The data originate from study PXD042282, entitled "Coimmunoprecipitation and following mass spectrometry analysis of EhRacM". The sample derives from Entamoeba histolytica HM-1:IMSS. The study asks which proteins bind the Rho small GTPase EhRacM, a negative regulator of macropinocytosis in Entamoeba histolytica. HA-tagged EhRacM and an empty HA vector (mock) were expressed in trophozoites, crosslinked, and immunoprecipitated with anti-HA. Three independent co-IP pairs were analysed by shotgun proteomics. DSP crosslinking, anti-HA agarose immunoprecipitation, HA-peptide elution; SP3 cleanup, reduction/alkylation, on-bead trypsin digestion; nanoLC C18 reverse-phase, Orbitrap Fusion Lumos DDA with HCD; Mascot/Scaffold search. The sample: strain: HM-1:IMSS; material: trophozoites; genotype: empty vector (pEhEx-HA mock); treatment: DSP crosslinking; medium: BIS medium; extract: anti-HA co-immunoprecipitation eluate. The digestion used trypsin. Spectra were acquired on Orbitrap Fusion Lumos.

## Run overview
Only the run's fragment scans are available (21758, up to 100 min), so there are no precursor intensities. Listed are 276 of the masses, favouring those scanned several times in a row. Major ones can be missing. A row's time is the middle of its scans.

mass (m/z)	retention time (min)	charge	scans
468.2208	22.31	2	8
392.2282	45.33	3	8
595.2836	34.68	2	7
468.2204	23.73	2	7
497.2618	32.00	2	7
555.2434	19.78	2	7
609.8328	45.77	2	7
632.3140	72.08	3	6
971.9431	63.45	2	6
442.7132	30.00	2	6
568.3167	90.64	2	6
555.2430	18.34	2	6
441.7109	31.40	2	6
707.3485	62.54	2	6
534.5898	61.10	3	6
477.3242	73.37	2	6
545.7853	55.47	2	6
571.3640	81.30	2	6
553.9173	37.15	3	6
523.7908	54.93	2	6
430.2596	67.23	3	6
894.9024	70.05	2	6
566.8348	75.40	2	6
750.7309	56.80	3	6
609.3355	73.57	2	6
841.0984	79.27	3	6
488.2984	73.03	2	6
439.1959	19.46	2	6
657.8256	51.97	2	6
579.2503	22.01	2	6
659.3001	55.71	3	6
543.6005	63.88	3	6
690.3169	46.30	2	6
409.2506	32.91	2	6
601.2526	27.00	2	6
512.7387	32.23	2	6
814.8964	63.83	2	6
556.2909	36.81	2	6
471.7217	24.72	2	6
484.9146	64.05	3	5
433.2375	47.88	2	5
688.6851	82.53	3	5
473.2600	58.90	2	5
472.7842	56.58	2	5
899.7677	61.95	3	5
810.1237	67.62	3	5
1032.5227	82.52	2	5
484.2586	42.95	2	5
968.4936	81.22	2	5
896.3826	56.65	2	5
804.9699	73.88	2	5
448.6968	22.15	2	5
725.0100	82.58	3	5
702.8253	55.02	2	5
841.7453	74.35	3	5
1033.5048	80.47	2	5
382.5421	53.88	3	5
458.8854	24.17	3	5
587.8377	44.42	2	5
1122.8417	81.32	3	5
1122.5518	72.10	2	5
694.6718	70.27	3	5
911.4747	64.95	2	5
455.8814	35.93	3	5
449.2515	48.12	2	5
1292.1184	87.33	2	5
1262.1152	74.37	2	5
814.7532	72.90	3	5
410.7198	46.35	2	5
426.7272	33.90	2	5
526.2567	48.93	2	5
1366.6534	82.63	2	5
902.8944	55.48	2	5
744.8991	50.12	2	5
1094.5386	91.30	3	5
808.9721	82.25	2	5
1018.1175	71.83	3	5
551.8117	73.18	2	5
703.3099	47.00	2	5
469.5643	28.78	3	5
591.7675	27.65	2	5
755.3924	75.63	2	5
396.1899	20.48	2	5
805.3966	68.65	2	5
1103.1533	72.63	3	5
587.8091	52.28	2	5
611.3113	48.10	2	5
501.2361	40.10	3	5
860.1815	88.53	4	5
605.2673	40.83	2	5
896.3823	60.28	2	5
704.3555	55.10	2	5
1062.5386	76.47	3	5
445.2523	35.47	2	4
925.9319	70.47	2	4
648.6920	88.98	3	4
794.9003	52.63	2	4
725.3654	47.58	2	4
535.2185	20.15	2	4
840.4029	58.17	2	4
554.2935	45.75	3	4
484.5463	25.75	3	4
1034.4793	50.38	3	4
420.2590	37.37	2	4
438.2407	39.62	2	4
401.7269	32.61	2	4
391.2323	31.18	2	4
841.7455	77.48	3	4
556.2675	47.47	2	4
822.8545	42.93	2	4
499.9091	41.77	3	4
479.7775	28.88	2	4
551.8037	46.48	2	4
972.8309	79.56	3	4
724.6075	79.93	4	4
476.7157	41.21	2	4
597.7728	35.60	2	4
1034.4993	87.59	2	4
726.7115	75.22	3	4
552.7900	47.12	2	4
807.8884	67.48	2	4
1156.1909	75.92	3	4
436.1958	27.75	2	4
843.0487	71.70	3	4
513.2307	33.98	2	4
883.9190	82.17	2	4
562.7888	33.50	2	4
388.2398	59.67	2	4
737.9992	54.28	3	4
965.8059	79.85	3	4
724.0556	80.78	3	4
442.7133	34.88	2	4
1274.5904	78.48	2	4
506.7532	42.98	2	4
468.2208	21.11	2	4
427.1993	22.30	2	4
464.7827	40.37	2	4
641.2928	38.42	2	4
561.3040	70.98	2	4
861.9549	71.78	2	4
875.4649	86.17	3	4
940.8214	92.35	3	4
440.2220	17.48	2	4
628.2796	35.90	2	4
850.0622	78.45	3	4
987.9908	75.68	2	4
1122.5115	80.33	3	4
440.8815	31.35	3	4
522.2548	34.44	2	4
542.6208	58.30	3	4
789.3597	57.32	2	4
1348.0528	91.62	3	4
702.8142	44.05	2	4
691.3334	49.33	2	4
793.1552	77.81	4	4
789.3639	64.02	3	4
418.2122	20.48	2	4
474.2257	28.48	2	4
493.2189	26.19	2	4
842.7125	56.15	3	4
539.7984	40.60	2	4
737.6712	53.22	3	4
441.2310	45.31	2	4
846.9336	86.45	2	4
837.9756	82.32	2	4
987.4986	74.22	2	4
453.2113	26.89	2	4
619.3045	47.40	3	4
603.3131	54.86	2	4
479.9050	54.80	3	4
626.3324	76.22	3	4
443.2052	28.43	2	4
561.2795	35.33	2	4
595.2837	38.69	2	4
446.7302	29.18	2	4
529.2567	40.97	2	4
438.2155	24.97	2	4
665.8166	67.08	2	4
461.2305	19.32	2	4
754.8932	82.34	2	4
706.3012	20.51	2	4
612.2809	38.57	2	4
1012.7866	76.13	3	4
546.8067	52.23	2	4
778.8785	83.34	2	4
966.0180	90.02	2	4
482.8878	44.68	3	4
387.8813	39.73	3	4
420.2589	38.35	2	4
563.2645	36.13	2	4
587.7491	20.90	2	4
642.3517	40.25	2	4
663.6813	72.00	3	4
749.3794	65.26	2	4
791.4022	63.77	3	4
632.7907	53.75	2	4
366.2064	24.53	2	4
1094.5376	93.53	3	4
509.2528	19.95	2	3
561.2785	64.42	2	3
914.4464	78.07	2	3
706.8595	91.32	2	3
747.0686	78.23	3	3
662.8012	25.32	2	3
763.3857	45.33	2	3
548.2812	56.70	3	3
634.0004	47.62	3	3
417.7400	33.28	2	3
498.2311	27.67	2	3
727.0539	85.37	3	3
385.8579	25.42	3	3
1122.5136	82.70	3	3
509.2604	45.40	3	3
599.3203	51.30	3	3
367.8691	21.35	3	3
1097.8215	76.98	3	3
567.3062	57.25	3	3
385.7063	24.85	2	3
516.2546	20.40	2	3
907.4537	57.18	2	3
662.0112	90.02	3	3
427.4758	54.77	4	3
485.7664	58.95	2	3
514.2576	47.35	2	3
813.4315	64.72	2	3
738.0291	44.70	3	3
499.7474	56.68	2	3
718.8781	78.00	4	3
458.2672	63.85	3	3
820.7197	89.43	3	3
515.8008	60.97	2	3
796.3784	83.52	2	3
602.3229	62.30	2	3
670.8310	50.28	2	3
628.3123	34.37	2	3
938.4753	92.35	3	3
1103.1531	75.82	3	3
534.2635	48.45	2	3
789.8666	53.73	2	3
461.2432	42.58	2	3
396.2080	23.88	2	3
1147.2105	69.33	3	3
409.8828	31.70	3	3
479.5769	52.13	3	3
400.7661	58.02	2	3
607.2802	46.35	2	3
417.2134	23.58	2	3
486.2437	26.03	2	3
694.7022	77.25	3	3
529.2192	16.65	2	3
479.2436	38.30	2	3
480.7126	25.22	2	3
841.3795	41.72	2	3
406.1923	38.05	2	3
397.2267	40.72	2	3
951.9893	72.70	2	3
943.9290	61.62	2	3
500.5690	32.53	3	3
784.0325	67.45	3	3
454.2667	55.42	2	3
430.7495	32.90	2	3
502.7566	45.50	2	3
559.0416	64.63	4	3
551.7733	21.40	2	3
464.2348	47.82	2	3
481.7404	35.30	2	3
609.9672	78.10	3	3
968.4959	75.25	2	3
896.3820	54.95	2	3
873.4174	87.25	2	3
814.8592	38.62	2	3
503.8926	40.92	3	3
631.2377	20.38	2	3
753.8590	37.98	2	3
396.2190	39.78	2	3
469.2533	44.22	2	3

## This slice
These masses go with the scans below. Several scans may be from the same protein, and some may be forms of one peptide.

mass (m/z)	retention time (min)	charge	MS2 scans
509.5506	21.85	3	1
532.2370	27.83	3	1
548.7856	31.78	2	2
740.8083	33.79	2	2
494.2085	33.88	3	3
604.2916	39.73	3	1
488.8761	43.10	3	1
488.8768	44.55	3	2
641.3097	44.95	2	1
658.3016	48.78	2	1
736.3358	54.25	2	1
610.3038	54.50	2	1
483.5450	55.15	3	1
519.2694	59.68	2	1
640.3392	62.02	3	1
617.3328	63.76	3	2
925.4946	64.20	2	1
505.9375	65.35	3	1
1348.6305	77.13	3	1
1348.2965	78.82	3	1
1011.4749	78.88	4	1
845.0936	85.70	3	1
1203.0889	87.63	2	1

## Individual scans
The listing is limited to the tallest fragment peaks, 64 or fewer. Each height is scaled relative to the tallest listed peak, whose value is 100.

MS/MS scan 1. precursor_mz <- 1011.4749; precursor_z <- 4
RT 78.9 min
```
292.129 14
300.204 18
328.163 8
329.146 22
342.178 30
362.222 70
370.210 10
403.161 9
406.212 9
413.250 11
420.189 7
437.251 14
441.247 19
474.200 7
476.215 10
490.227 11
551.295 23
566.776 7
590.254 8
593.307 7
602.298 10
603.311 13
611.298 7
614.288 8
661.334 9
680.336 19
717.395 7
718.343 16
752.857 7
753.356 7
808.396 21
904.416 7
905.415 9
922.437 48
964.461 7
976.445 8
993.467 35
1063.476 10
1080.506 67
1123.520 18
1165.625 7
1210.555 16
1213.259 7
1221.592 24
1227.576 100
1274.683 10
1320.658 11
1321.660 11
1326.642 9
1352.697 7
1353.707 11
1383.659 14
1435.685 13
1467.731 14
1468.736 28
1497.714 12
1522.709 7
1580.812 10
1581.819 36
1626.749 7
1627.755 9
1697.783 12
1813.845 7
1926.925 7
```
Proposed sequence: DVNFNKPFTSAVDSYQIQQYAENGVFSANQENYVR (confidence 99%)
From: Galactose/N-acetyl-D-galactosamine lectin light subunit 1 (lgl1, Q03077)
Interpreted peaks: [(292.129, "internal-YQ"), (329.146, "b3"), (370.210, "internal-QIQ"), (420.189, "internal-QQY"), (437.251, "y3"), (476.215, "b4"), (551.295, "y4"), (566.776, "b10-H2O^2+"), (590.254, "b5"), (602.298, "b11-H2O^2+"), (603.311, "internal-PFTSAV"), (611.298, "b11^2+"), (614.288, "y10^2+"), (680.336, "y5"), (718.343, "b6"), (752.857, "b14-H2O^2+"), (753.356, "b14-NH3^2+"), (808.396, "y6"), (904.416, "y7-H2O"), (905.415, "y7-NH3"), (922.437, "y7"), (976.445, "y8-NH3"), (993.467, "y8"), (1063.476, "y9-NH3"), (1080.506, "y9"), (1210.555, "y10-NH3"), (1221.592, "b11"), (1227.576, "y10"), (1320.658, "b12"), (1321.660, "b12 isotope"), (1326.642, "y11"), (1383.659, "y12"), (1435.685, "b13"), (1497.714, "y13"), (1522.709, "b14"), (1626.749, "y14"), (1627.755, "y14 isotope"), (1697.783, "y15"), (1813.845, "b16"), (1926.925, "b17")]

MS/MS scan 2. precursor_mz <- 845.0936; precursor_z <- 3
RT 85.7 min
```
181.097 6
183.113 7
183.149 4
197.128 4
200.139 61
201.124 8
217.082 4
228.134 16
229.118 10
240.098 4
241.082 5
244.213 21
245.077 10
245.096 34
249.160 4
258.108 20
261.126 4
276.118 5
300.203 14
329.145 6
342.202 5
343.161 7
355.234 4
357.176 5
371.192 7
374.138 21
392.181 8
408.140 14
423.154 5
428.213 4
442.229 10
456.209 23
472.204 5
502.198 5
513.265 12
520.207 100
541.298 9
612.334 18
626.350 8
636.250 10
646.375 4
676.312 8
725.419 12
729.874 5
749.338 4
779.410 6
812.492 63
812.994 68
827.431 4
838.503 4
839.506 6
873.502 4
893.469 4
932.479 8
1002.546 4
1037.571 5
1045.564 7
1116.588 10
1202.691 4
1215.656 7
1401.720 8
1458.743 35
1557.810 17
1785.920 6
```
Proposed sequence: NIDEYIDIVGGEVNENLEELKK (confidence 99%)
From: Nucleosome assembly protein, putative (EHI_120340, C4M8H9)
Interpreted peaks: [(200.139, "a2"), (228.134, "b2"), (342.202, "internal-IDI"), (343.161, "b3"), (392.181, "internal-YID"), (408.140, "internal-DEY"), (472.204, "b4"), (646.375, "y5"), (729.874, "y13^2+"), (779.410, "y14^2+"), (827.431, "y15-NH3^2+"), (873.502, "y7"), (893.469, "y16^2+"), (1002.546, "y8"), (1116.588, "y9"), (1215.656, "y10"), (1401.720, "y12"), (1458.743, "y13"), (1557.810, "y14"), (1785.920, "y16")]
Likely also present: VAADALAILDTIPM[+15.9949]EQ (2+, m/z 843.93): y2 276.118, b4 357.176, y3 423.154, b5 428.213, y4 520.207, b6 541.298, b7 612.334, b8 725.419, b9 838.503

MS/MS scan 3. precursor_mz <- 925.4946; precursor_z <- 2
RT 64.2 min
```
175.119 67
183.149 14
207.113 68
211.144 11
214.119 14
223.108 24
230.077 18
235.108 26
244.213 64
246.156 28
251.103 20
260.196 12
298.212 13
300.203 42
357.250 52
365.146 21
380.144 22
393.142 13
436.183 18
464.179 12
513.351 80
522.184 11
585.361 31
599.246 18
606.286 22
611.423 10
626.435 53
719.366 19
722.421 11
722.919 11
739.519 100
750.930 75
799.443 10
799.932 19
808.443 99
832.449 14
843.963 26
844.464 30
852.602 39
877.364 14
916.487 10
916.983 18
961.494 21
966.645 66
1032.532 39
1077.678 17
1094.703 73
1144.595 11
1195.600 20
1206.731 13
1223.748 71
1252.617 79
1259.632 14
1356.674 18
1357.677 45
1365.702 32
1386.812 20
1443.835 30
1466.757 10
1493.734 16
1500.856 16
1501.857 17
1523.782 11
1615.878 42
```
Proposed sequence: YAN[+0.9840]GGYEQNILLRPLK (confidence 99%)
From: a variant or close relative of Galactose/N-acetyl-D-galactosamine lectin light subunit 1 (lgl1, Q03077)
Interpreted peaks: [(183.149, "internal-PL-CO"), (207.113, "a2"), (211.144, "internal-PL"), (230.077, "internal-N[+0.9840]GG"), (235.108, "b2"), (260.196, "y2"), (357.250, "y3"), (393.142, "internal-N[+0.9840]GGY"), (436.183, "a5"), (464.179, "b5"), (513.351, "y4"), (626.435, "y5"), (722.421, "y12^2+"), (722.919, "y12^2+ isotope"), (739.519, "y6"), (750.930, "y13^2+"), (799.443, "y14-H2O^2+"), (799.932, "y14-NH3^2+"), (808.443, "y14^2+"), (843.963, "y15^2+"), (844.464, "y15^2+ isotope"), (852.602, "y7"), (916.487, "precursor-H2O^2+"), (916.983, "precursor-NH3^2+"), (966.645, "y8"), (1077.678, "y9-NH3"), (1094.703, "y9"), (1206.731, "y10-NH3"), (1223.748, "y10"), (1386.812, "y11"), (1443.835, "y12"), (1493.734, "b13"), (1500.856, "y13"), (1501.857, "y13 isotope"), (1615.878, "y14")]

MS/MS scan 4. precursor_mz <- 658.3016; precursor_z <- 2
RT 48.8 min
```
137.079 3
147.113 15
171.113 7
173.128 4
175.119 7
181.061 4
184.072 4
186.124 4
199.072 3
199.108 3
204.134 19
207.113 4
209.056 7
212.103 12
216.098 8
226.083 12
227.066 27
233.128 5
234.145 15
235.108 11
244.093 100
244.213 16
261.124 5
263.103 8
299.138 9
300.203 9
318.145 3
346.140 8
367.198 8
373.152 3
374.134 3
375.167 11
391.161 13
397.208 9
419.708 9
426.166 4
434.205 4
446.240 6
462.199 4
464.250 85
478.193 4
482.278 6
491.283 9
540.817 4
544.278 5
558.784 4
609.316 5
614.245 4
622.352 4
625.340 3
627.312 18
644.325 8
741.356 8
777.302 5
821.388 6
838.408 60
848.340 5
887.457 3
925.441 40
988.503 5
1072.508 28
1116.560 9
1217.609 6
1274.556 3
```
Proposed sequence: DQFSPNYPYGK (confidence 99%)
From: a variant or close relative of Galactose/N-acetyl-D-galactosamine lectin light subunit 1 (lgl1, Q03077)
Interpreted peaks: [(147.113, "y1"), (186.124, "y2-H2O"), (204.134, "y2"), (207.113, "internal-FS-CO"), (212.103, "internal-PN"), (216.098, "a2"), (226.083, "b2-H2O"), (227.066, "b2-NH3"), (233.128, "internal-YP-CO"), (235.108, "internal-FS"), (244.093, "b2"), (261.124, "internal-YP"), (318.145, "internal-PYG"), (367.198, "y3"), (373.152, "b3-H2O"), (374.134, "b3-NH3"), (375.167, "internal-PNY"), (391.161, "b3"), (419.708, "y7^2+"), (446.240, "y4-H2O"), (462.199, "internal-SPNY"), (464.250, "y4"), (478.193, "b4"), (627.312, "y5"), (741.356, "y6"), (821.388, "y7-NH3"), (838.408, "y7"), (925.441, "y8"), (1072.508, "y9")]

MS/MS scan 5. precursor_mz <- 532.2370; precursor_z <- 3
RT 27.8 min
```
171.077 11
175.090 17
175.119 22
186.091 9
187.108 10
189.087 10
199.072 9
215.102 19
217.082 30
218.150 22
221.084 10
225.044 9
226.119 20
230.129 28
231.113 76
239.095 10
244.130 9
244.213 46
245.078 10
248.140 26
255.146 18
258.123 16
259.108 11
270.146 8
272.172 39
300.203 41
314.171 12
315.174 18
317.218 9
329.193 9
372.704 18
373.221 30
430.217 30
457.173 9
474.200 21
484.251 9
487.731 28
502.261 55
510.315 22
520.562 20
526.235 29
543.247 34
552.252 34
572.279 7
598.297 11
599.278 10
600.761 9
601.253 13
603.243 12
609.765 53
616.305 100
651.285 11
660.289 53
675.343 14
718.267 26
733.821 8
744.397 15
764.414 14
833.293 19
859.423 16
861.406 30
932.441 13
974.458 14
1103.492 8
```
Proposed sequence: QFTDEDDKNETPR (confidence 99%)
From: a variant or close relative of Galactose/N-acetyl-D-galactosamine lectin light subunit 1 (lgl1, Q03077)
Interpreted peaks: [(175.119, "y1"), (189.087, "internal-TD-CO"), (199.072, "internal-TD-H2O"), (217.082, "internal-TD"), (244.130, "internal-DK"), (245.078, "internal-DE"), (248.140, "a2"), (255.146, "y2-NH3"), (258.123, "b2-H2O"), (259.108, "b2-NH3"), (272.172, "y2"), (372.704, "y6^2+"), (373.221, "y3"), (430.217, "y7^2+"), (474.200, "b4-H2O"), (484.251, "y4-H2O"), (487.731, "y8^2+"), (502.261, "y4"), (526.235, "precursor-H2O^3+"), (543.247, "y9-H2O^2+"), (552.252, "y9^2+"), (598.297, "y5-H2O"), (599.278, "y5-NH3"), (600.761, "y10-H2O^2+"), (601.253, "y10-NH3^2+"), (603.243, "b5-H2O"), (609.765, "y10^2+"), (616.305, "y5"), (651.285, "y11-H2O^2+"), (660.289, "y11^2+"), (718.267, "b6-H2O"), (733.821, "y12^2+"), (744.397, "y6"), (833.293, "b7-H2O"), (859.423, "y7"), (974.458, "y8"), (1103.492, "y9")]

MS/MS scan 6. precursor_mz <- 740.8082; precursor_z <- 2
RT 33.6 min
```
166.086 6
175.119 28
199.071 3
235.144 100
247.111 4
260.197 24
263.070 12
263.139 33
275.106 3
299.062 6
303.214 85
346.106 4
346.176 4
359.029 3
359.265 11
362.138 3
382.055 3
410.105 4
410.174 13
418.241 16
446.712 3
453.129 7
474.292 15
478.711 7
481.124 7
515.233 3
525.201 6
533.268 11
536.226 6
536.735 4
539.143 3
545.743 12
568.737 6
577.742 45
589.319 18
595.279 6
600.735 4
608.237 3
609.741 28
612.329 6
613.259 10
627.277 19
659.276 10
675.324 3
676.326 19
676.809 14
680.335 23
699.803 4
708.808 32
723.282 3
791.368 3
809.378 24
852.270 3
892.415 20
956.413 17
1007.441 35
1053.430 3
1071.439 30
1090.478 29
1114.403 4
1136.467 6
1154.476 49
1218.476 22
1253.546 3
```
Proposed sequence: YVM[+15.9949]DM[+15.9949]EFDDKR (confidence 99%)
From: Galactose/N-acetyl-D-galactosamine lectin light subunit 1 (lgl1, Q03077)
Interpreted peaks: [(175.119, "y1"), (235.144, "a2"), (247.111, "internal-VM[+15.9949]"), (263.070, "internal-M[+15.9949]D"), (263.139, "b2"), (303.214, "y2"), (346.176, "b3-CH4SO"), (362.138, "internal-VM[+15.9949]D"), (410.105, "internal-M[+15.9949]DM[+15.9949]"), (410.174, "b3"), (418.241, "y3"), (446.712, "y7-CH4SO^2+"), (478.711, "y7^2+"), (525.201, "b4"), (533.268, "y4"), (536.226, "y8^2+"), (539.143, "internal-M[+15.9949]DM[+15.9949]E"), (577.742, "y9-CH4SO^2+"), (600.735, "y9-H2O^2+"), (608.237, "b5-CH4SO"), (609.741, "y9^2+"), (627.277, "y10-CH4SO^2+"), (659.276, "y10^2+"), (680.335, "y5"), (708.808, "precursor-CH4SO^2+"), (791.368, "y6-H2O"), (809.378, "y6"), (892.415, "y7-CH4SO"), (956.413, "y7"), (1007.441, "y8-CH4SO"), (1053.430, "y8-H2O"), (1071.439, "y8"), (1114.403, "b9-CH4SO"), (1154.476, "y9-CH4SO"), (1218.476, "y9"), (1253.546, "y10-CH4SO")]

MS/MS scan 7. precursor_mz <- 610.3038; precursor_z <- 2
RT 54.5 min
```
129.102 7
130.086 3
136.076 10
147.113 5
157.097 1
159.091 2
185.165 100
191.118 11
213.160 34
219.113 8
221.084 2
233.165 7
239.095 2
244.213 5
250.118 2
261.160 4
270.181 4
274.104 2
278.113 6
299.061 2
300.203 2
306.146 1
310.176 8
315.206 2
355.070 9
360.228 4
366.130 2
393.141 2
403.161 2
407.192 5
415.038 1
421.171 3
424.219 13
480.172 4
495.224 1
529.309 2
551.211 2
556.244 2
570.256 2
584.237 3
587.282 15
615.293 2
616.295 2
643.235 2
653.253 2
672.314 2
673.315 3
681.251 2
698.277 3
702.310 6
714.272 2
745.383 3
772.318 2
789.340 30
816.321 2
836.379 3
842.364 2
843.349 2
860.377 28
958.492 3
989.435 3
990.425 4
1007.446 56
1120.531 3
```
Proposed sequence: VIFASDYNYK (confidence 99%)
From: Galactose/N-acetyl-D-galactosamine lectin light subunit 1 (lgl1, Q03077)
Interpreted peaks: [(129.102, "y1-H2O"), (130.086, "y1-NH3"), (136.076, "imm Y"), (147.113, "y1"), (185.165, "a2"), (191.118, "internal-FA-CO"), (213.160, "b2"), (219.113, "internal-FA"), (233.165, "internal-IF-CO"), (250.118, "internal-YN-CO"), (261.160, "internal-IF"), (274.104, "internal-ASD"), (278.113, "internal-YN"), (306.146, "internal-FAS"), (310.176, "y2"), (360.228, "b3"), (366.130, "internal-SDY"), (393.141, "internal-DYN"), (407.192, "y3-NH3"), (421.171, "internal-FASD"), (424.219, "y3"), (480.172, "internal-SDYN"), (495.224, "y8-H2O^2+"), (570.256, "y4-NH3"), (587.282, "y4"), (702.310, "y5"), (772.318, "y6-NH3"), (789.340, "y6"), (842.364, "y7-H2O"), (843.349, "y7-NH3"), (860.377, "y7"), (989.435, "y8-H2O"), (990.425, "y8-NH3"), (1007.446, "y8"), (1120.531, "y9")]

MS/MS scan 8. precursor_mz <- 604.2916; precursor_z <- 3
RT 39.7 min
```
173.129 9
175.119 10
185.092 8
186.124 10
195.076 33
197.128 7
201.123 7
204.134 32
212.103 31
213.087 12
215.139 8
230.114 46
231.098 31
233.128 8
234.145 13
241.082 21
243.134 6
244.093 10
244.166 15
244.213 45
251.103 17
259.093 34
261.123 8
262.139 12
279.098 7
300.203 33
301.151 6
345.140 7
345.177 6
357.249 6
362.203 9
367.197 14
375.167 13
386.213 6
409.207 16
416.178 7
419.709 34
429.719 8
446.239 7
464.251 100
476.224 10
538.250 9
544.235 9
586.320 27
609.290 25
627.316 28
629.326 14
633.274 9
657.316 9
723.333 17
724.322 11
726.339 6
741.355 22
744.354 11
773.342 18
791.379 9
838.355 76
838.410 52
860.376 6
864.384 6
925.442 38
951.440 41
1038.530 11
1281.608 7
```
Proposed sequence: TQDGKDQLSPNYPYGK (confidence 99%)
From: Galactose/N-acetyl-D-galactosamine lectin light subunit 1 (lgl1, Q03077)
Interpreted peaks: [(186.124, "y2-H2O"), (204.134, "y2"), (212.103, "b2-H2O"), (213.087, "b2-NH3"), (230.114, "b2"), (301.151, "internal-DGK"), (345.140, "b3"), (367.197, "y3"), (375.167, "internal-PNY"), (416.178, "internal-DGKD"), (419.709, "y7^2+"), (446.239, "y4-H2O"), (464.251, "y4"), (627.316, "y5"), (741.355, "y6"), (773.342, "b7"), (791.379, "y14^2+"), (838.410, "y7"), (925.442, "y8"), (1038.530, "y9"), (1281.608, "y11")]
Likely also present: EEIDNAEFDK (2+, m/z 605.27): b2 259.093, y2 262.139, y3 409.207, y4 538.250, y5 609.290, y6 723.333, y7 838.355, y8 951.440

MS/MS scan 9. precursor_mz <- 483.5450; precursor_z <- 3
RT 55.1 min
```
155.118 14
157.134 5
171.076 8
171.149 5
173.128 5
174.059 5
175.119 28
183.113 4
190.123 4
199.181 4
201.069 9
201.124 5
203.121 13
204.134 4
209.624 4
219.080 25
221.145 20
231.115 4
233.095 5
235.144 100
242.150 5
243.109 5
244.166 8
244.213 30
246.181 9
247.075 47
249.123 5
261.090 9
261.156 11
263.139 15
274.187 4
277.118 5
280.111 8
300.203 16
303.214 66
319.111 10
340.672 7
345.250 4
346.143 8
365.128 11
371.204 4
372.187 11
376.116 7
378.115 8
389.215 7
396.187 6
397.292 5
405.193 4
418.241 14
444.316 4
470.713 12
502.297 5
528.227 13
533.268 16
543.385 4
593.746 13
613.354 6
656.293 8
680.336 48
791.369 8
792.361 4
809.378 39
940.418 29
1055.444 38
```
Against scan 6, the neutral mass is about 31.99 Da lighter. The peaks in common include scan 6's b2, y1, y2, y3, y4, y5 and y6. Shifted by that mass, divided by the ion's charge: scan 6's y9^2+ to 593.746.
Proposed sequence: YVMDMEFDDKR (confidence 99%)
From: Galactose/N-acetyl-D-galactosamine lectin light subunit 1 (lgl1, Q03077)
Interpreted peaks: [(175.119, "y1"), (203.121, "internal-VM-CO"), (209.624, "y3^2+"), (219.080, "internal-MD-CO"), (231.115, "internal-VM"), (233.095, "internal-ME-CO"), (235.144, "a2"), (247.075, "internal-MD"), (249.123, "internal-EF-CO"), (261.090, "internal-ME"), (263.139, "b2"), (277.118, "internal-EF"), (303.214, "y2"), (340.672, "y5^2+"), (346.143, "internal-VMD"), (376.116, "internal-DME"), (378.115, "internal-MDM"), (396.187, "y6-H2O^2+"), (405.193, "y6^2+"), (418.241, "y3"), (470.713, "y7^2+"), (528.227, "y8^2+"), (533.268, "y4"), (593.746, "y9^2+"), (680.336, "y5"), (791.369, "y6-H2O"), (809.378, "y6"), (940.418, "y7"), (1055.444, "y8")]

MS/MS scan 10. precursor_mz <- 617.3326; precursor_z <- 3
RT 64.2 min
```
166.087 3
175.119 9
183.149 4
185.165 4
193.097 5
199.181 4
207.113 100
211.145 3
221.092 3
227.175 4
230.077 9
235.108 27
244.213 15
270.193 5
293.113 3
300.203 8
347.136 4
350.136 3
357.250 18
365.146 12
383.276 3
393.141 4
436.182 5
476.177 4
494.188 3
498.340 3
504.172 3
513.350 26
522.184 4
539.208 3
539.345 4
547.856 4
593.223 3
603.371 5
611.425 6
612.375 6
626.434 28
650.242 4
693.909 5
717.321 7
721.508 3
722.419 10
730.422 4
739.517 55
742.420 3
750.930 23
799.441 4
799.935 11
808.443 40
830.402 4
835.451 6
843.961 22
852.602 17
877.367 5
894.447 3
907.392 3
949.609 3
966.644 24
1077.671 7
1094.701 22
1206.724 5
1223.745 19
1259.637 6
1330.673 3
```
The same neutral mass as scan 3, at another charge and at about the same time. Shared peaks include that scan's y7, y8, y9, y10, y12^2+, y13^2+, y14^2+ and y15^2+.
Proposed sequence: YAN[+0.9840]GGYEQNILLRPLK (confidence 99%)
From: a variant or close relative of Galactose/N-acetyl-D-galactosamine lectin light subunit 1 (lgl1, Q03077)
Interpreted peaks: [(183.149, "internal-PL-CO"), (193.097, "internal-GY-CO"), (199.181, "internal-IL-CO"), (207.113, "a2"), (211.145, "internal-PL"), (221.092, "internal-GY"), (227.175, "internal-IL"), (230.077, "internal-N[+0.9840]GG"), (235.108, "b2"), (270.193, "internal-LR"), (293.113, "internal-YE"), (350.136, "b3"), (357.250, "y3"), (383.276, "internal-LLR"), (393.141, "internal-N[+0.9840]GGY"), (513.350, "y4"), (539.345, "y9-NH3^2+"), (547.856, "y9^2+"), (603.371, "y10-H2O^2+"), (612.375, "y10^2+"), (626.434, "y5"), (693.909, "y11^2+"), (722.419, "y12^2+"), (739.517, "y6"), (742.420, "y13-NH3^2+"), (750.930, "y13^2+"), (799.441, "y14-H2O^2+"), (799.935, "y14-NH3^2+"), (808.443, "y14^2+"), (835.451, "y15-NH3^2+"), (843.961, "y15^2+"), (852.602, "y7"), (949.609, "y8-NH3"), (966.644, "y8"), (1077.671, "y9-NH3"), (1094.701, "y9"), (1206.724, "y10-NH3"), (1223.745, "y10")]

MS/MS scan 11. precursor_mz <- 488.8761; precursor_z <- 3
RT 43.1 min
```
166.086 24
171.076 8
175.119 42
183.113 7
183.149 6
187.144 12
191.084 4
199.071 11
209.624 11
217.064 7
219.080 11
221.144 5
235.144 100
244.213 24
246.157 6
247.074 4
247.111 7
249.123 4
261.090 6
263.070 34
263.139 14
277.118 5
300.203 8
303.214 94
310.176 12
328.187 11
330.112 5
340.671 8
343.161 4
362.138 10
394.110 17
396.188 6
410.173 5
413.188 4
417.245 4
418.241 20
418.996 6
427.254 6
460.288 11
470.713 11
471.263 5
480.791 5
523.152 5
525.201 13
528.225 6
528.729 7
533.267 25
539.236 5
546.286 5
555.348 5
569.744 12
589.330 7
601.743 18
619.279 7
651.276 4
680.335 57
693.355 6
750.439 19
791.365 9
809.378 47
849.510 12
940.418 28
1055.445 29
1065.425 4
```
Against scan 6, the neutral mass is about 16.00 Da lighter. The peaks in common include that scan's b3, b4, y1, y2, y3, y4, y5 and y6. Shifted by that mass, divided by the ion's charge: that scan's y7 to 940.418, y7^2+ to 470.713, y8 to 1055.445, y8^2+ to 528.225, y9^2+ to 601.743.
Proposed sequence: YVM[+15.9949]DMEFDDKR (confidence 99%)
From: Galactose/N-acetyl-D-galactosamine lectin light subunit 1 (lgl1, Q03077)
Interpreted peaks: [(175.119, "y1"), (209.624, "y3^2+"), (219.080, "internal-DM-CO"), (235.144, "a2"), (247.074, "internal-DM"), (247.111, "internal-VM[+15.9949]"), (249.123, "internal-EF-CO"), (261.090, "internal-ME"), (263.070, "internal-M[+15.9949]D"), (263.139, "b2"), (277.118, "internal-EF"), (303.214, "y2"), (340.671, "y5^2+"), (362.138, "internal-VM[+15.9949]D"), (394.110, "internal-M[+15.9949]DM"), (396.188, "y6-H2O^2+"), (410.173, "b3"), (418.241, "y3"), (470.713, "y7^2+"), (523.152, "internal-M[+15.9949]DME"), (525.201, "b4"), (528.225, "y8^2+"), (528.729, "y8^2+ isotope"), (533.267, "y4"), (569.744, "y9-CH4SO^2+"), (601.743, "y9^2+"), (619.279, "y10-CH4SO^2+"), (651.276, "y10^2+"), (680.335, "y5"), (791.365, "y6-H2O"), (809.378, "y6"), (940.418, "y7"), (1055.445, "y8")]

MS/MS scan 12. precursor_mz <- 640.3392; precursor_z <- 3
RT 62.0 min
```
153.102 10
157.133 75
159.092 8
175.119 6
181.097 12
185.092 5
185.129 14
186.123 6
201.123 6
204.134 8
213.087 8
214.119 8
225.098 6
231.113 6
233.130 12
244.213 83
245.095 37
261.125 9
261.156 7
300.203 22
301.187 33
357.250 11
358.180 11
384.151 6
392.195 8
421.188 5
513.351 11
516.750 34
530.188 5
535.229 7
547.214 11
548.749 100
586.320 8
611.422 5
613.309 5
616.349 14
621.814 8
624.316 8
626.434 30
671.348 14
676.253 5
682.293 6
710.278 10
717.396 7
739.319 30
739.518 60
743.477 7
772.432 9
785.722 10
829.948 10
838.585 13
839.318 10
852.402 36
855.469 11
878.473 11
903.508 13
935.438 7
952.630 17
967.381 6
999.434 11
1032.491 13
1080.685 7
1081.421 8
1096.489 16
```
Proposed sequence: YPDGNYEQNVLLRPLK (confidence 99%)
From: a variant or close relative of Galactose/N-acetyl-D-galactosamine lectin light subunit 1 (lgl1, Q03077)
Interpreted peaks: [(233.130, "a2"), (261.125, "b2"), (357.250, "y3"), (384.151, "internal-PDGN"), (513.351, "y4"), (530.188, "b5-NH3"), (547.214, "b5"), (626.434, "y5"), (676.253, "internal-PDGNYE"), (710.278, "b6"), (739.518, "y6"), (772.432, "y13^2+"), (829.948, "y14^2+"), (838.585, "y7"), (839.318, "b7"), (878.473, "y15^2+"), (952.630, "y8"), (967.381, "b8"), (1080.685, "y9"), (1081.421, "b9")]
Likely also present: ALPM[+15.9949]LGFNC[+57.0215]NK (2+, m/z 640.81): b2 185.129, y2 261.156, y3 421.188, y4 535.229, y5 682.293, y6 739.319, y7 852.402, y8 999.434, y9 1096.489

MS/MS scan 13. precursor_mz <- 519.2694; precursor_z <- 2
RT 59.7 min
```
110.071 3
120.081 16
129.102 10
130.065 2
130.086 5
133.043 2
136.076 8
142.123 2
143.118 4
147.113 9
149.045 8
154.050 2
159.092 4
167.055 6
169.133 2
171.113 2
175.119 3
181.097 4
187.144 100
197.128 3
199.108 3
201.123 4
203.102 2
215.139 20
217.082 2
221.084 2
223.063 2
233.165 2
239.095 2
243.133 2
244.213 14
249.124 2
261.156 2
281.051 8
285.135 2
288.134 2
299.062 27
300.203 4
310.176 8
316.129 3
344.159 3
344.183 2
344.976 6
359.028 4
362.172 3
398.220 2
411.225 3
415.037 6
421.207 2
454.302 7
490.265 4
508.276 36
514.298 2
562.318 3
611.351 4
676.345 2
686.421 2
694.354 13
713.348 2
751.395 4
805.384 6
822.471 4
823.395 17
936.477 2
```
Proposed sequence: TLEWPTYK (confidence 99%)
From: a variant or close relative of Galactose/N-acetyl-D-galactosamine lectin light subunit 1 (lgl1, Q03077)
Interpreted peaks: [(129.102, "y1-H2O"), (130.086, "y1-NH3"), (136.076, "imm Y"), (147.113, "y1"), (159.092, "imm W"), (171.113, "internal-PT-CO"), (181.097, "internal-PT-H2O"), (187.144, "a2"), (197.128, "b2-H2O"), (199.108, "internal-PT"), (215.139, "b2"), (243.133, "internal-LE"), (288.134, "internal-EW-CO"), (310.176, "y2"), (316.129, "internal-EW"), (344.159, "internal-PTY-H2O"), (344.183, "b3"), (362.172, "internal-PTY"), (411.225, "y3"), (490.265, "y4-H2O"), (508.276, "y4"), (676.345, "y5-H2O"), (694.354, "y5"), (805.384, "y6-H2O"), (823.395, "y6"), (936.477, "y7")]

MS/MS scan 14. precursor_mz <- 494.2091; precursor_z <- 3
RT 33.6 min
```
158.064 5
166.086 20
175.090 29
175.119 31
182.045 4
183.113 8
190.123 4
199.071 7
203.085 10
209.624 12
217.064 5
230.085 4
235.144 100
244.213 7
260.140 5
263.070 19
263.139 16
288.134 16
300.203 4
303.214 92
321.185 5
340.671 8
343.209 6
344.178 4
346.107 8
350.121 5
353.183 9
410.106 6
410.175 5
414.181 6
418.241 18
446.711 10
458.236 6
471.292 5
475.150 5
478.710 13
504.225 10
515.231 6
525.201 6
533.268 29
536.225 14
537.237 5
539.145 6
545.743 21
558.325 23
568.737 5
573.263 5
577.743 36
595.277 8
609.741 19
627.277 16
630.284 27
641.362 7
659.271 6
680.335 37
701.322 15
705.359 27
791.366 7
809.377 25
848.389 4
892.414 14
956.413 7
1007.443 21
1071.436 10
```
Same neutral mass as scan 6, at another charge and at about the same time. Recurring here: that scan's y5, y6, y7, y7^2+, y8, y8^2+, y9^2+ and y10^2+.
Proposed sequence: YVM[+15.9949]DM[+15.9949]EFDDKR (confidence 99%)
From: Galactose/N-acetyl-D-galactosamine lectin light subunit 1 (lgl1, Q03077)
Interpreted peaks: [(175.119, "y1"), (209.624, "y3^2+"), (235.144, "a2"), (263.070, "internal-M[+15.9949]D"), (263.139, "b2"), (303.214, "y2"), (340.671, "y5^2+"), (410.106, "internal-M[+15.9949]DM[+15.9949]"), (410.175, "b3"), (418.241, "y3"), (446.711, "y7-CH4SO^2+"), (478.710, "y7^2+"), (504.225, "y8-CH4SO^2+"), (525.201, "b4"), (533.268, "y4"), (536.225, "y8^2+"), (539.145, "internal-M[+15.9949]DM[+15.9949]E"), (577.743, "y9-CH4SO^2+"), (609.741, "y9^2+"), (627.277, "y10-CH4SO^2+"), (659.271, "y10^2+"), (680.335, "y5"), (791.366, "y6-H2O"), (809.377, "y6"), (892.414, "y7-CH4SO"), (956.413, "y7"), (1007.443, "y8-CH4SO"), (1071.436, "y8")]

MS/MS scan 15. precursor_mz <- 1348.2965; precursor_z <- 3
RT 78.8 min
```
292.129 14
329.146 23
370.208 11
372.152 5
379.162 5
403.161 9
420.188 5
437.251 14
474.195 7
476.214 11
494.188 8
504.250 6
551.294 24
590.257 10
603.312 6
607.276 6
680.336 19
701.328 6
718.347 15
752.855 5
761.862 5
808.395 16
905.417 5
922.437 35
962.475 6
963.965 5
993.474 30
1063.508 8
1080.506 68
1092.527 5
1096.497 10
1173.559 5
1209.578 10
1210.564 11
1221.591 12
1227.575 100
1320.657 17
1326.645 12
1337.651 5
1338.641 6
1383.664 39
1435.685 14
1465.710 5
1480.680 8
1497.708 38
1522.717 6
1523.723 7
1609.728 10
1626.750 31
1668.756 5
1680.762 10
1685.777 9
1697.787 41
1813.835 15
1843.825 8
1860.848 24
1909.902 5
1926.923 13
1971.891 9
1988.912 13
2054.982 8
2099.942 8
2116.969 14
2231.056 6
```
The same neutral mass as scan 1, in a different charge state and at about the same time. Shared peaks include that scan's y8, y9, y10, y11, y12, y13, y14 and y15.
Proposed sequence: DVNFNKPFTSAVDSYQIQQYAENGVFSANQENYVR (confidence 99%)
From: Galactose/N-acetyl-D-galactosamine lectin light subunit 1 (lgl1, Q03077)
Interpreted peaks: [(292.129, "internal-YQ"), (329.146, "b3"), (370.208, "internal-QIQ"), (372.152, "internal-NQE"), (379.162, "internal-SYQ"), (420.188, "internal-QQY"), (437.251, "y3"), (476.214, "b4"), (494.188, "internal-DSYQ"), (551.294, "y4"), (590.257, "b5"), (603.312, "internal-PFTSAV"), (680.336, "y5"), (701.328, "b6-NH3"), (718.347, "b6"), (752.855, "b14-H2O^2+"), (761.862, "b14^2+"), (808.395, "y6"), (905.417, "y7-NH3"), (922.437, "y7"), (962.475, "b8"), (963.965, "b17^2+"), (993.474, "y8"), (1080.506, "y9"), (1173.559, "b20^2+"), (1221.591, "b11"), (1227.575, "y10"), (1320.657, "b12"), (1326.645, "y11"), (1383.664, "y12"), (1435.685, "b13"), (1480.680, "y13-NH3"), (1497.708, "y13"), (1522.717, "b14"), (1523.723, "b14 isotope"), (1609.728, "y14-NH3"), (1626.750, "y14"), (1668.756, "b15-NH3"), (1680.762, "y15-NH3"), (1685.777, "b15"), (1697.787, "y15"), (1813.835, "b16"), (1843.825, "y16-NH3"), (1860.848, "y16"), (1909.902, "b17-NH3"), (1926.923, "b17"), (1971.891, "y17-NH3"), (1988.912, "y17"), (2054.982, "b18"), (2099.942, "y18-NH3"), (2116.969, "y18")]

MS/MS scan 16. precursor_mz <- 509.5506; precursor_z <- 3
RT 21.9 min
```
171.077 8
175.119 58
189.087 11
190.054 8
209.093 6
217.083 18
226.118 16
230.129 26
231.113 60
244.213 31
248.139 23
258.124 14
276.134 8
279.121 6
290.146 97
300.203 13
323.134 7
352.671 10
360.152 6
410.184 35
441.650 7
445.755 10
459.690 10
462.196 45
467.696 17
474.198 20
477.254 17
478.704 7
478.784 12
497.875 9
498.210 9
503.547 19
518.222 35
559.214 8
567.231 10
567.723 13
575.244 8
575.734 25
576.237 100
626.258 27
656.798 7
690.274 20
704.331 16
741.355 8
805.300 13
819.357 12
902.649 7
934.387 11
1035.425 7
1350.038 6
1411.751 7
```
Proposed sequence: QFTDTDDKNGDDR (confidence 99%)
From: a variant or close relative of Galactose/N-acetyl-D-galactosamine lectin light subunit 1 (lgl1, Q03077)
Interpreted peaks: [(175.119, "y1"), (189.087, "internal-TD-CO"), (217.083, "internal-TD"), (248.139, "a2"), (258.124, "b2-H2O"), (276.134, "b2"), (290.146, "y2"), (352.671, "y6^2+"), (360.152, "b3-NH3"), (410.184, "y7^2+"), (462.196, "y4"), (467.696, "y8^2+"), (474.198, "b4-H2O"), (503.547, "precursor-H2O^3+"), (518.222, "y9^2+"), (559.214, "y5-NH3"), (575.244, "b5-H2O"), (575.734, "y10^2+"), (576.237, "y5"), (626.258, "y11^2+"), (690.274, "b6-H2O"), (704.331, "y6"), (805.300, "b7-H2O"), (819.357, "y7"), (934.387, "y8"), (1035.425, "y9")]

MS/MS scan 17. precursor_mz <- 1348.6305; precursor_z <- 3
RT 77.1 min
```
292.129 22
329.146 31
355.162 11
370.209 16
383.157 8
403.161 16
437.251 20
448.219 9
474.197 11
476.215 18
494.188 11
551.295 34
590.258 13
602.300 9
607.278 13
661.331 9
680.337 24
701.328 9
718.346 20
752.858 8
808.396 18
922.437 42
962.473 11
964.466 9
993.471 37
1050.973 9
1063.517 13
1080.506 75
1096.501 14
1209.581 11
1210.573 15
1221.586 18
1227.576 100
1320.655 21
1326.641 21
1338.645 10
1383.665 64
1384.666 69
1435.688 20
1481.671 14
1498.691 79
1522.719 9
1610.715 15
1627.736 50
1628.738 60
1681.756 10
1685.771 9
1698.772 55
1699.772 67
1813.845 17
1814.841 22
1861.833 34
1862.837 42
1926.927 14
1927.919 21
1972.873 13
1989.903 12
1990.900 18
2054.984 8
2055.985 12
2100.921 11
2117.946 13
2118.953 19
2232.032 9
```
Against scan 1, the neutral mass is about 1.00 Da heavier. Recurring here: that scan's y5, y6, y7, y8, y9, y10, y11 and y12. Moved by the same mass: scan 1's y13 to 1498.691, y14 to 1627.736, y15 to 1698.772.
Proposed sequence: DVNFNKPFTSAVDSYQIQQYAEN[+0.9840]GVFSANQENYVR (confidence 99%)
From: Galactose/N-acetyl-D-galactosamine lectin light subunit 1 (lgl1, Q03077)
Interpreted peaks: [(292.129, "internal-YQ"), (329.146, "b3"), (370.209, "internal-QIQ"), (437.251, "y3"), (448.219, "a4"), (476.215, "b4"), (494.188, "internal-DSYQ"), (551.295, "y4"), (590.258, "b5"), (680.337, "y5"), (701.328, "b6-NH3"), (718.346, "b6"), (752.858, "b14-H2O^2+"), (808.396, "y6"), (922.437, "y7"), (962.473, "b8"), (993.471, "y8"), (1050.973, "y18-NH3^2+"), (1063.517, "b9"), (1080.506, "y9"), (1221.586, "b11"), (1227.576, "y10"), (1320.655, "b12"), (1326.641, "y11"), (1383.665, "y12"), (1384.666, "y12 isotope"), (1435.688, "b13"), (1481.671, "y13-NH3"), (1498.691, "y13"), (1522.719, "b14"), (1610.715, "y14-NH3"), (1627.736, "y14"), (1628.738, "y14 isotope"), (1681.756, "y15-NH3"), (1685.771, "b15"), (1698.772, "y15"), (1699.772, "y15 isotope"), (1813.845, "b16"), (1814.841, "b16 isotope"), (1861.833, "y16"), (1862.837, "y16 isotope"), (1926.927, "b17"), (1927.919, "b17 isotope"), (1972.873, "y17-NH3"), (1989.903, "y17"), (1990.900, "y17 isotope"), (2054.984, "b18"), (2055.985, "b18 isotope"), (2100.921, "y18-NH3"), (2117.946, "y18"), (2118.953, "y18 isotope")]

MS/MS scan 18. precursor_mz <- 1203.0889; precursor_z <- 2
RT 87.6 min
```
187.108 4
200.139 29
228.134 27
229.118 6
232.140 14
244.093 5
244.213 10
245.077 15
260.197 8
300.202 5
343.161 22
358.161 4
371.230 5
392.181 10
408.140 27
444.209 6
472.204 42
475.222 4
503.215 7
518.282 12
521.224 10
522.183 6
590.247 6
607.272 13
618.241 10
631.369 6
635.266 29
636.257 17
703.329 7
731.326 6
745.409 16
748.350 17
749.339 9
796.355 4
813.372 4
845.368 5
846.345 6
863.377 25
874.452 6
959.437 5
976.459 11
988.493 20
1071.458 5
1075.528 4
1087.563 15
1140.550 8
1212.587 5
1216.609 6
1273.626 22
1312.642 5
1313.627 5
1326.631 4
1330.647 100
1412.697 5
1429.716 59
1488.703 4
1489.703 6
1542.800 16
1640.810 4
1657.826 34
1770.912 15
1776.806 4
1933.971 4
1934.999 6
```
Relative to scan 2, this peptide measures about 128.10 Da lighter. Shared peaks include that scan's b2, b3 and b4. Shifted by that mass: scan 2's y5 to 518.282 (y4 here), y7 to 745.409 (y6 here), y8 to 874.452 (y7 here), y9 to 988.493 (y8 here), y10 to 1087.563 (y9 here).
Proposed sequence: NIDEYIDIVGGEVNENLEELK (confidence 99%)
From: Nucleosome assembly protein, putative (EHI_120340, C4M8H9)
Interpreted peaks: [(200.139, "a2"), (228.134, "b2"), (229.118, "internal-ID"), (244.093, "internal-NE"), (245.077, "internal-DE"), (260.197, "y2"), (343.161, "b3"), (358.161, "internal-IDE"), (371.230, "y3-H2O"), (392.181, "internal-YID"), (408.140, "internal-DEY"), (444.209, "a4"), (472.204, "b4"), (518.282, "y4"), (521.224, "internal-IDEY"), (607.272, "a5"), (618.241, "b5-NH3"), (631.369, "y5"), (635.266, "b5"), (731.326, "b6-NH3"), (745.409, "y6"), (748.350, "b6"), (845.368, "b7-H2O"), (846.345, "b7-NH3"), (863.377, "b7"), (874.452, "y7"), (959.437, "b8-NH3"), (976.459, "b8"), (988.493, "y8"), (1075.528, "b9"), (1087.563, "y9"), (1216.609, "y10"), (1273.626, "y11"), (1312.642, "y12-H2O"), (1313.627, "y12-NH3"), (1330.647, "y12"), (1412.697, "y13-NH3"), (1429.716, "y13"), (1542.800, "y14"), (1640.810, "y15-NH3"), (1657.826, "y15"), (1770.912, "y16"), (1933.971, "y17")]

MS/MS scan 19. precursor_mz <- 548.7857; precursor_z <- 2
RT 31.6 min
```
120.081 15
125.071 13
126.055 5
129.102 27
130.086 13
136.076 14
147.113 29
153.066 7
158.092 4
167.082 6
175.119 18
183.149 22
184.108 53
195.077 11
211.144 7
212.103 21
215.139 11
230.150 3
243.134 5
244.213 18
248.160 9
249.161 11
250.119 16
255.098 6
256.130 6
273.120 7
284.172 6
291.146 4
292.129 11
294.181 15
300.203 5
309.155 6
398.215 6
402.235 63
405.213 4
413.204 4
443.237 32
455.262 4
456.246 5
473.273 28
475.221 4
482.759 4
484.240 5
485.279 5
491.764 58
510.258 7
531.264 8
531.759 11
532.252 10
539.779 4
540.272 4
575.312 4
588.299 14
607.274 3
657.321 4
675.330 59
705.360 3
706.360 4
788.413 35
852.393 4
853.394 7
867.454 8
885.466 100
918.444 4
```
Proposed sequence: NPPLSDAPGTK (confidence 99%)
From: a variant or close relative of Galactose/N-acetyl-D-galactosamine lectin light subunit 1 (lgl1, Q03077)
Interpreted peaks: [(129.102, "y1-H2O"), (130.086, "y1-NH3"), (147.113, "y1"), (183.149, "internal-PL-CO"), (184.108, "a2"), (195.077, "b2-NH3"), (211.144, "internal-PL"), (212.103, "b2"), (230.150, "y2-H2O"), (248.160, "y2"), (256.130, "internal-PGT"), (291.146, "b3-H2O"), (292.129, "b3-NH3"), (309.155, "b3"), (402.235, "y4"), (405.213, "b4-NH3"), (413.204, "internal-PLSD"), (443.237, "y9^2+"), (455.262, "y5-H2O"), (456.246, "y5-NH3"), (473.273, "y5"), (482.759, "y10-H2O^2+"), (484.240, "internal-PLSDA"), (491.764, "y10^2+"), (510.258, "internal-PPLSD"), (539.779, "precursor-H2O^2+"), (540.272, "precursor-NH3^2+"), (588.299, "y6"), (607.274, "b6-NH3"), (657.321, "y7-H2O"), (675.330, "y7"), (788.413, "y8"), (867.454, "y9-H2O"), (885.466, "y9")]

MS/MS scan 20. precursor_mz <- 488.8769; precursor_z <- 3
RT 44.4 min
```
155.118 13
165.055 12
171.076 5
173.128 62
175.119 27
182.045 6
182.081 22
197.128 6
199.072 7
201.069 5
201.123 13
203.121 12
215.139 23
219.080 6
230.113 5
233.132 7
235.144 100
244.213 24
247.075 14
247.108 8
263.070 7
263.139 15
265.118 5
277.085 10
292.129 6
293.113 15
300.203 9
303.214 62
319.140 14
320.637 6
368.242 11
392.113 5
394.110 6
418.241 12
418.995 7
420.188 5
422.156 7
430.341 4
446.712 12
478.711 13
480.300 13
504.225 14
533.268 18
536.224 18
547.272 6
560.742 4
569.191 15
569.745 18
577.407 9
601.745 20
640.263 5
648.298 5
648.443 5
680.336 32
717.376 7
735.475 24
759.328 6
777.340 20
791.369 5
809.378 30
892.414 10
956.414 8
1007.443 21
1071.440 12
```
The same precursor as scan 11. A modification may sit on another residue here, which would move the fragments between the two sites. The peaks in common include scan 11's b2, y1, y2, y3, y4, y5, y6 and y9^2+.
Proposed sequence: YVMDM[+15.9949]EFDDKR (confidence 99%)
From: Galactose/N-acetyl-D-galactosamine lectin light subunit 1 (lgl1, Q03077)
Interpreted peaks: [(175.119, "y1"), (235.144, "a2"), (263.139, "b2"), (303.214, "y2"), (392.113, "internal-DM[+15.9949]E"), (394.110, "internal-MDM[+15.9949]"), (418.241, "y3"), (446.712, "y7-CH4SO^2+"), (478.711, "y7^2+"), (504.225, "y8-CH4SO^2+"), (533.268, "y4"), (536.224, "y8^2+"), (569.745, "y9-CH4SO^2+"), (601.745, "y9^2+"), (680.336, "y5"), (791.369, "y6-H2O"), (809.378, "y6"), (892.414, "y7-CH4SO"), (956.414, "y7"), (1007.443, "y8-CH4SO"), (1071.440, "y8")]

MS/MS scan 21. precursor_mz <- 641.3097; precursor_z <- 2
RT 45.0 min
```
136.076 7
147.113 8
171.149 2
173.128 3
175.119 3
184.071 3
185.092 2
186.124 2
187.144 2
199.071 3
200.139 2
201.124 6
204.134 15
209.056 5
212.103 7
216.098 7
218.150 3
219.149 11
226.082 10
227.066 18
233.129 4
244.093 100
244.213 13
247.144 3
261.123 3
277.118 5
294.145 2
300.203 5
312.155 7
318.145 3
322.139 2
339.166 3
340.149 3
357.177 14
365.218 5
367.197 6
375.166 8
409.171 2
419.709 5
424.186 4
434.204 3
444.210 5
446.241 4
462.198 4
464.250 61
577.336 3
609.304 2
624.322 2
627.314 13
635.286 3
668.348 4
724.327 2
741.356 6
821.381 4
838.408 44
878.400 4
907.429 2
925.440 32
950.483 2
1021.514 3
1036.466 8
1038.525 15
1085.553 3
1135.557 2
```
Against scan 8, this peptide measures about 529.25 Da lighter. The peaks in common include scan 8's y3, y4, y5, y6, y7, y7^2+, y8 and y9. Shifted by that mass: that scan's b7 to 244.093 (b2 here).
Proposed sequence: DQLSPNYPYGK (confidence 99%)
From: Galactose/N-acetyl-D-galactosamine lectin light subunit 1 (lgl1, Q03077)
Interpreted peaks: [(136.076, "imm Y"), (147.113, "y1"), (173.128, "internal-LS-CO"), (185.092, "internal-SP"), (186.124, "y2-H2O"), (201.124, "internal-LS"), (204.134, "y2"), (212.103, "internal-PN"), (216.098, "a2"), (226.082, "b2-H2O"), (227.066, "b2-NH3"), (233.129, "internal-YP-CO"), (244.093, "b2"), (261.123, "internal-YP"), (318.145, "internal-PYG"), (339.166, "b3-H2O"), (340.149, "b3-NH3"), (357.177, "b3"), (367.197, "y3"), (375.166, "internal-PNY"), (419.709, "y7^2+"), (424.186, "internal-YPY"), (444.210, "b4"), (446.241, "y4-H2O"), (462.198, "internal-SPNY"), (464.250, "y4"), (627.314, "y5"), (635.286, "internal-PNYPY"), (724.327, "y6-NH3"), (741.356, "y6"), (821.381, "y7-NH3"), (838.408, "y7"), (907.429, "y8-H2O"), (925.440, "y8"), (1038.525, "y9")]

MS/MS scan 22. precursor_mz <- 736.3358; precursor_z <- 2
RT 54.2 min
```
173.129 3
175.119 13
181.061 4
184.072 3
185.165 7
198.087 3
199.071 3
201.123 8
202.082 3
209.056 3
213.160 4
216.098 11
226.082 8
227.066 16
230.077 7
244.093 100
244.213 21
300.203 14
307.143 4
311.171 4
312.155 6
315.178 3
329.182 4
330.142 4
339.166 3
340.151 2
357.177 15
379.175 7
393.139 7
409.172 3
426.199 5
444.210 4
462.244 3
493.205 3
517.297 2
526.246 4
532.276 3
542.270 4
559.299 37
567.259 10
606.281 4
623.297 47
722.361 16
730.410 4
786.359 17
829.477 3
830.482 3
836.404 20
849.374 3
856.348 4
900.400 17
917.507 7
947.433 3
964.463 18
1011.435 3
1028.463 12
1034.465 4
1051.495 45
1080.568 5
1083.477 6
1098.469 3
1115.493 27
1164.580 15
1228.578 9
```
Proposed sequence: DQLSQNYPFGM[+15.9949]R (confidence 99%)
From: a variant or close relative of Galactose/N-acetyl-D-galactosamine lectin light subunit 1 (lgl1, Q03077)
Interpreted peaks: [(173.129, "internal-LS-CO"), (175.119, "y1"), (201.123, "internal-LS"), (216.098, "a2"), (226.082, "b2-H2O"), (227.066, "b2-NH3"), (244.093, "b2"), (315.178, "y3-CH4SO"), (329.182, "a3"), (330.142, "internal-SQN"), (339.166, "b3-H2O"), (340.151, "b3-NH3"), (357.177, "b3"), (379.175, "y3"), (426.199, "b4-H2O"), (444.210, "b4"), (462.244, "y4-CH4SO"), (493.205, "internal-SQNY"), (526.246, "y4"), (559.299, "y5-CH4SO"), (623.297, "y5"), (722.361, "y6-CH4SO"), (786.359, "y6"), (836.404, "y7-CH4SO"), (849.374, "b7"), (900.400, "y7"), (964.463, "y8-CH4SO"), (1011.435, "y8-NH3"), (1028.463, "y8"), (1051.495, "y9-CH4SO"), (1098.469, "y9-NH3"), (1115.493, "y9"), (1164.580, "y10-CH4SO"), (1228.578, "y10")]

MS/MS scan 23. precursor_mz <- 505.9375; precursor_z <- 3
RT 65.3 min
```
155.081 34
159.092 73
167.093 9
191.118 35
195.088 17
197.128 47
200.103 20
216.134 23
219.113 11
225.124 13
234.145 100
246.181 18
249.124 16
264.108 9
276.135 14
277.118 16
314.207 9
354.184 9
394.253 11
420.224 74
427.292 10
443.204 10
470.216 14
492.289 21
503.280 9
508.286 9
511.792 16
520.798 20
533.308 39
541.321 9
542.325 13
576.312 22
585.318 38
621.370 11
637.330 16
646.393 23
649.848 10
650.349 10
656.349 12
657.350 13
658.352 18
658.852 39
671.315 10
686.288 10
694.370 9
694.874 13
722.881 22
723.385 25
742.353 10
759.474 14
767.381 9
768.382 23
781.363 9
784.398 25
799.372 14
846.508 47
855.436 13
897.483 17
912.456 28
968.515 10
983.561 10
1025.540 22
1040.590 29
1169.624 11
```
Proposed sequence: AGAFEGHSLIIWSK (confidence 99%)
From: a variant or close relative of Galactose/N-acetyl-D-galactosamine lectin light subunit 1 (lgl1, Q03077)
Interpreted peaks: [(159.092, "imm W"), (167.093, "internal-GH-CO"), (191.118, "internal-AF-CO"), (195.088, "internal-GH"), (200.103, "b3"), (216.134, "y2-H2O"), (219.113, "internal-AF"), (234.145, "y2"), (249.124, "internal-FE-CO"), (276.135, "internal-GAF"), (277.118, "internal-FE"), (314.207, "internal-SLI"), (420.224, "y3"), (427.292, "internal-SLII"), (492.289, "y8^2+"), (511.792, "y9-H2O^2+"), (520.798, "y9^2+"), (533.308, "y4"), (576.312, "y10-H2O^2+"), (585.318, "y10^2+"), (646.393, "y5"), (649.848, "y11-H2O^2+"), (650.349, "y11-H2O^2+ isotope"), (658.852, "y11^2+"), (694.370, "y12^2+"), (694.874, "y12^2+ isotope"), (722.881, "y13^2+"), (723.385, "y13^2+ isotope"), (759.474, "y6"), (846.508, "y7"), (983.561, "y8"), (1040.590, "y9"), (1169.624, "y10")]

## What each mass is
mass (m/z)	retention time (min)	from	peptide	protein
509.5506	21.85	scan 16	QFTDTDDKNGDDR	a variant or close relative of lgl1
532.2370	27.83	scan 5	QFTDEDDKNETPR	a variant or close relative of lgl1
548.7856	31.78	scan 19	NPPLSDAPGTK	a variant or close relative of lgl1
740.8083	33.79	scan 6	YVM[+15.9949]DM[+15.9949]EFDDKR	lgl1
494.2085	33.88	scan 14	YVM[+15.9949]DM[+15.9949]EFDDKR	lgl1
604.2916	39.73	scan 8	TQDGKDQLSPNYPYGK	lgl1
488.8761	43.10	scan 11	YVM[+15.9949]DMEFDDKR	lgl1
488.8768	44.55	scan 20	YVMDM[+15.9949]EFDDKR	lgl1
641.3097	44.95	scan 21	DQLSPNYPYGK	lgl1
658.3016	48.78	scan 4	DQFSPNYPYGK	a variant or close relative of lgl1
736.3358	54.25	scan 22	DQLSQNYPFGM[+15.9949]R	a variant or close relative of lgl1
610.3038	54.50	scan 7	VIFASDYNYK	lgl1
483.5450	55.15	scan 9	YVMDMEFDDKR	lgl1
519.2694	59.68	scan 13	TLEWPTYK	a variant or close relative of lgl1
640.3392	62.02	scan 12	YPDGNYEQNVLLRPLK	a variant or close relative of lgl1
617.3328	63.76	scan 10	YAN[+0.9840]GGYEQNILLRPLK	a variant or close relative of lgl1
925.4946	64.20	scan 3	YAN[+0.9840]GGYEQNILLRPLK	a variant or close relative of lgl1
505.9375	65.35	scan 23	AGAFEGHSLIIWSK	a variant or close relative of lgl1
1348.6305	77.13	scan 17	DVNFNKPFTSAVDSYQIQQYAEN[+0.9840]GVFSANQENYVR	lgl1
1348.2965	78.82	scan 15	DVNFNKPFTSAVDSYQIQQYAENGVFSANQENYVR	lgl1
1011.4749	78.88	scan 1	DVNFNKPFTSAVDSYQIQQYAENGVFSANQENYVR	lgl1
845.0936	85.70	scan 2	NIDEYIDIVGGEVNENLEELKK	Nucleosome assembly protein, putative (C4M8H9)
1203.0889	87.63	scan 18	NIDEYIDIVGGEVNENLEELK	Nucleosome assembly protein, putative (C4M8H9)

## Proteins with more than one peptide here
- Scans 1, 3, 4, 5, 6, 7, 8, 9, 10, 11, 12, 13, 14, 15, 16, 17, 19, 20, 21, 22 and 23: 14 peptides of Galactose/N-acetyl-D-galactosamine lectin light subunit 1 (lgl1, Q03077) or of its close relatives.
- Scans 2 and 18: 2 peptides of Nucleosome assembly protein, putative (EHI_120340, C4M8H9). These scans cover residues 17-38 of its 264 residues.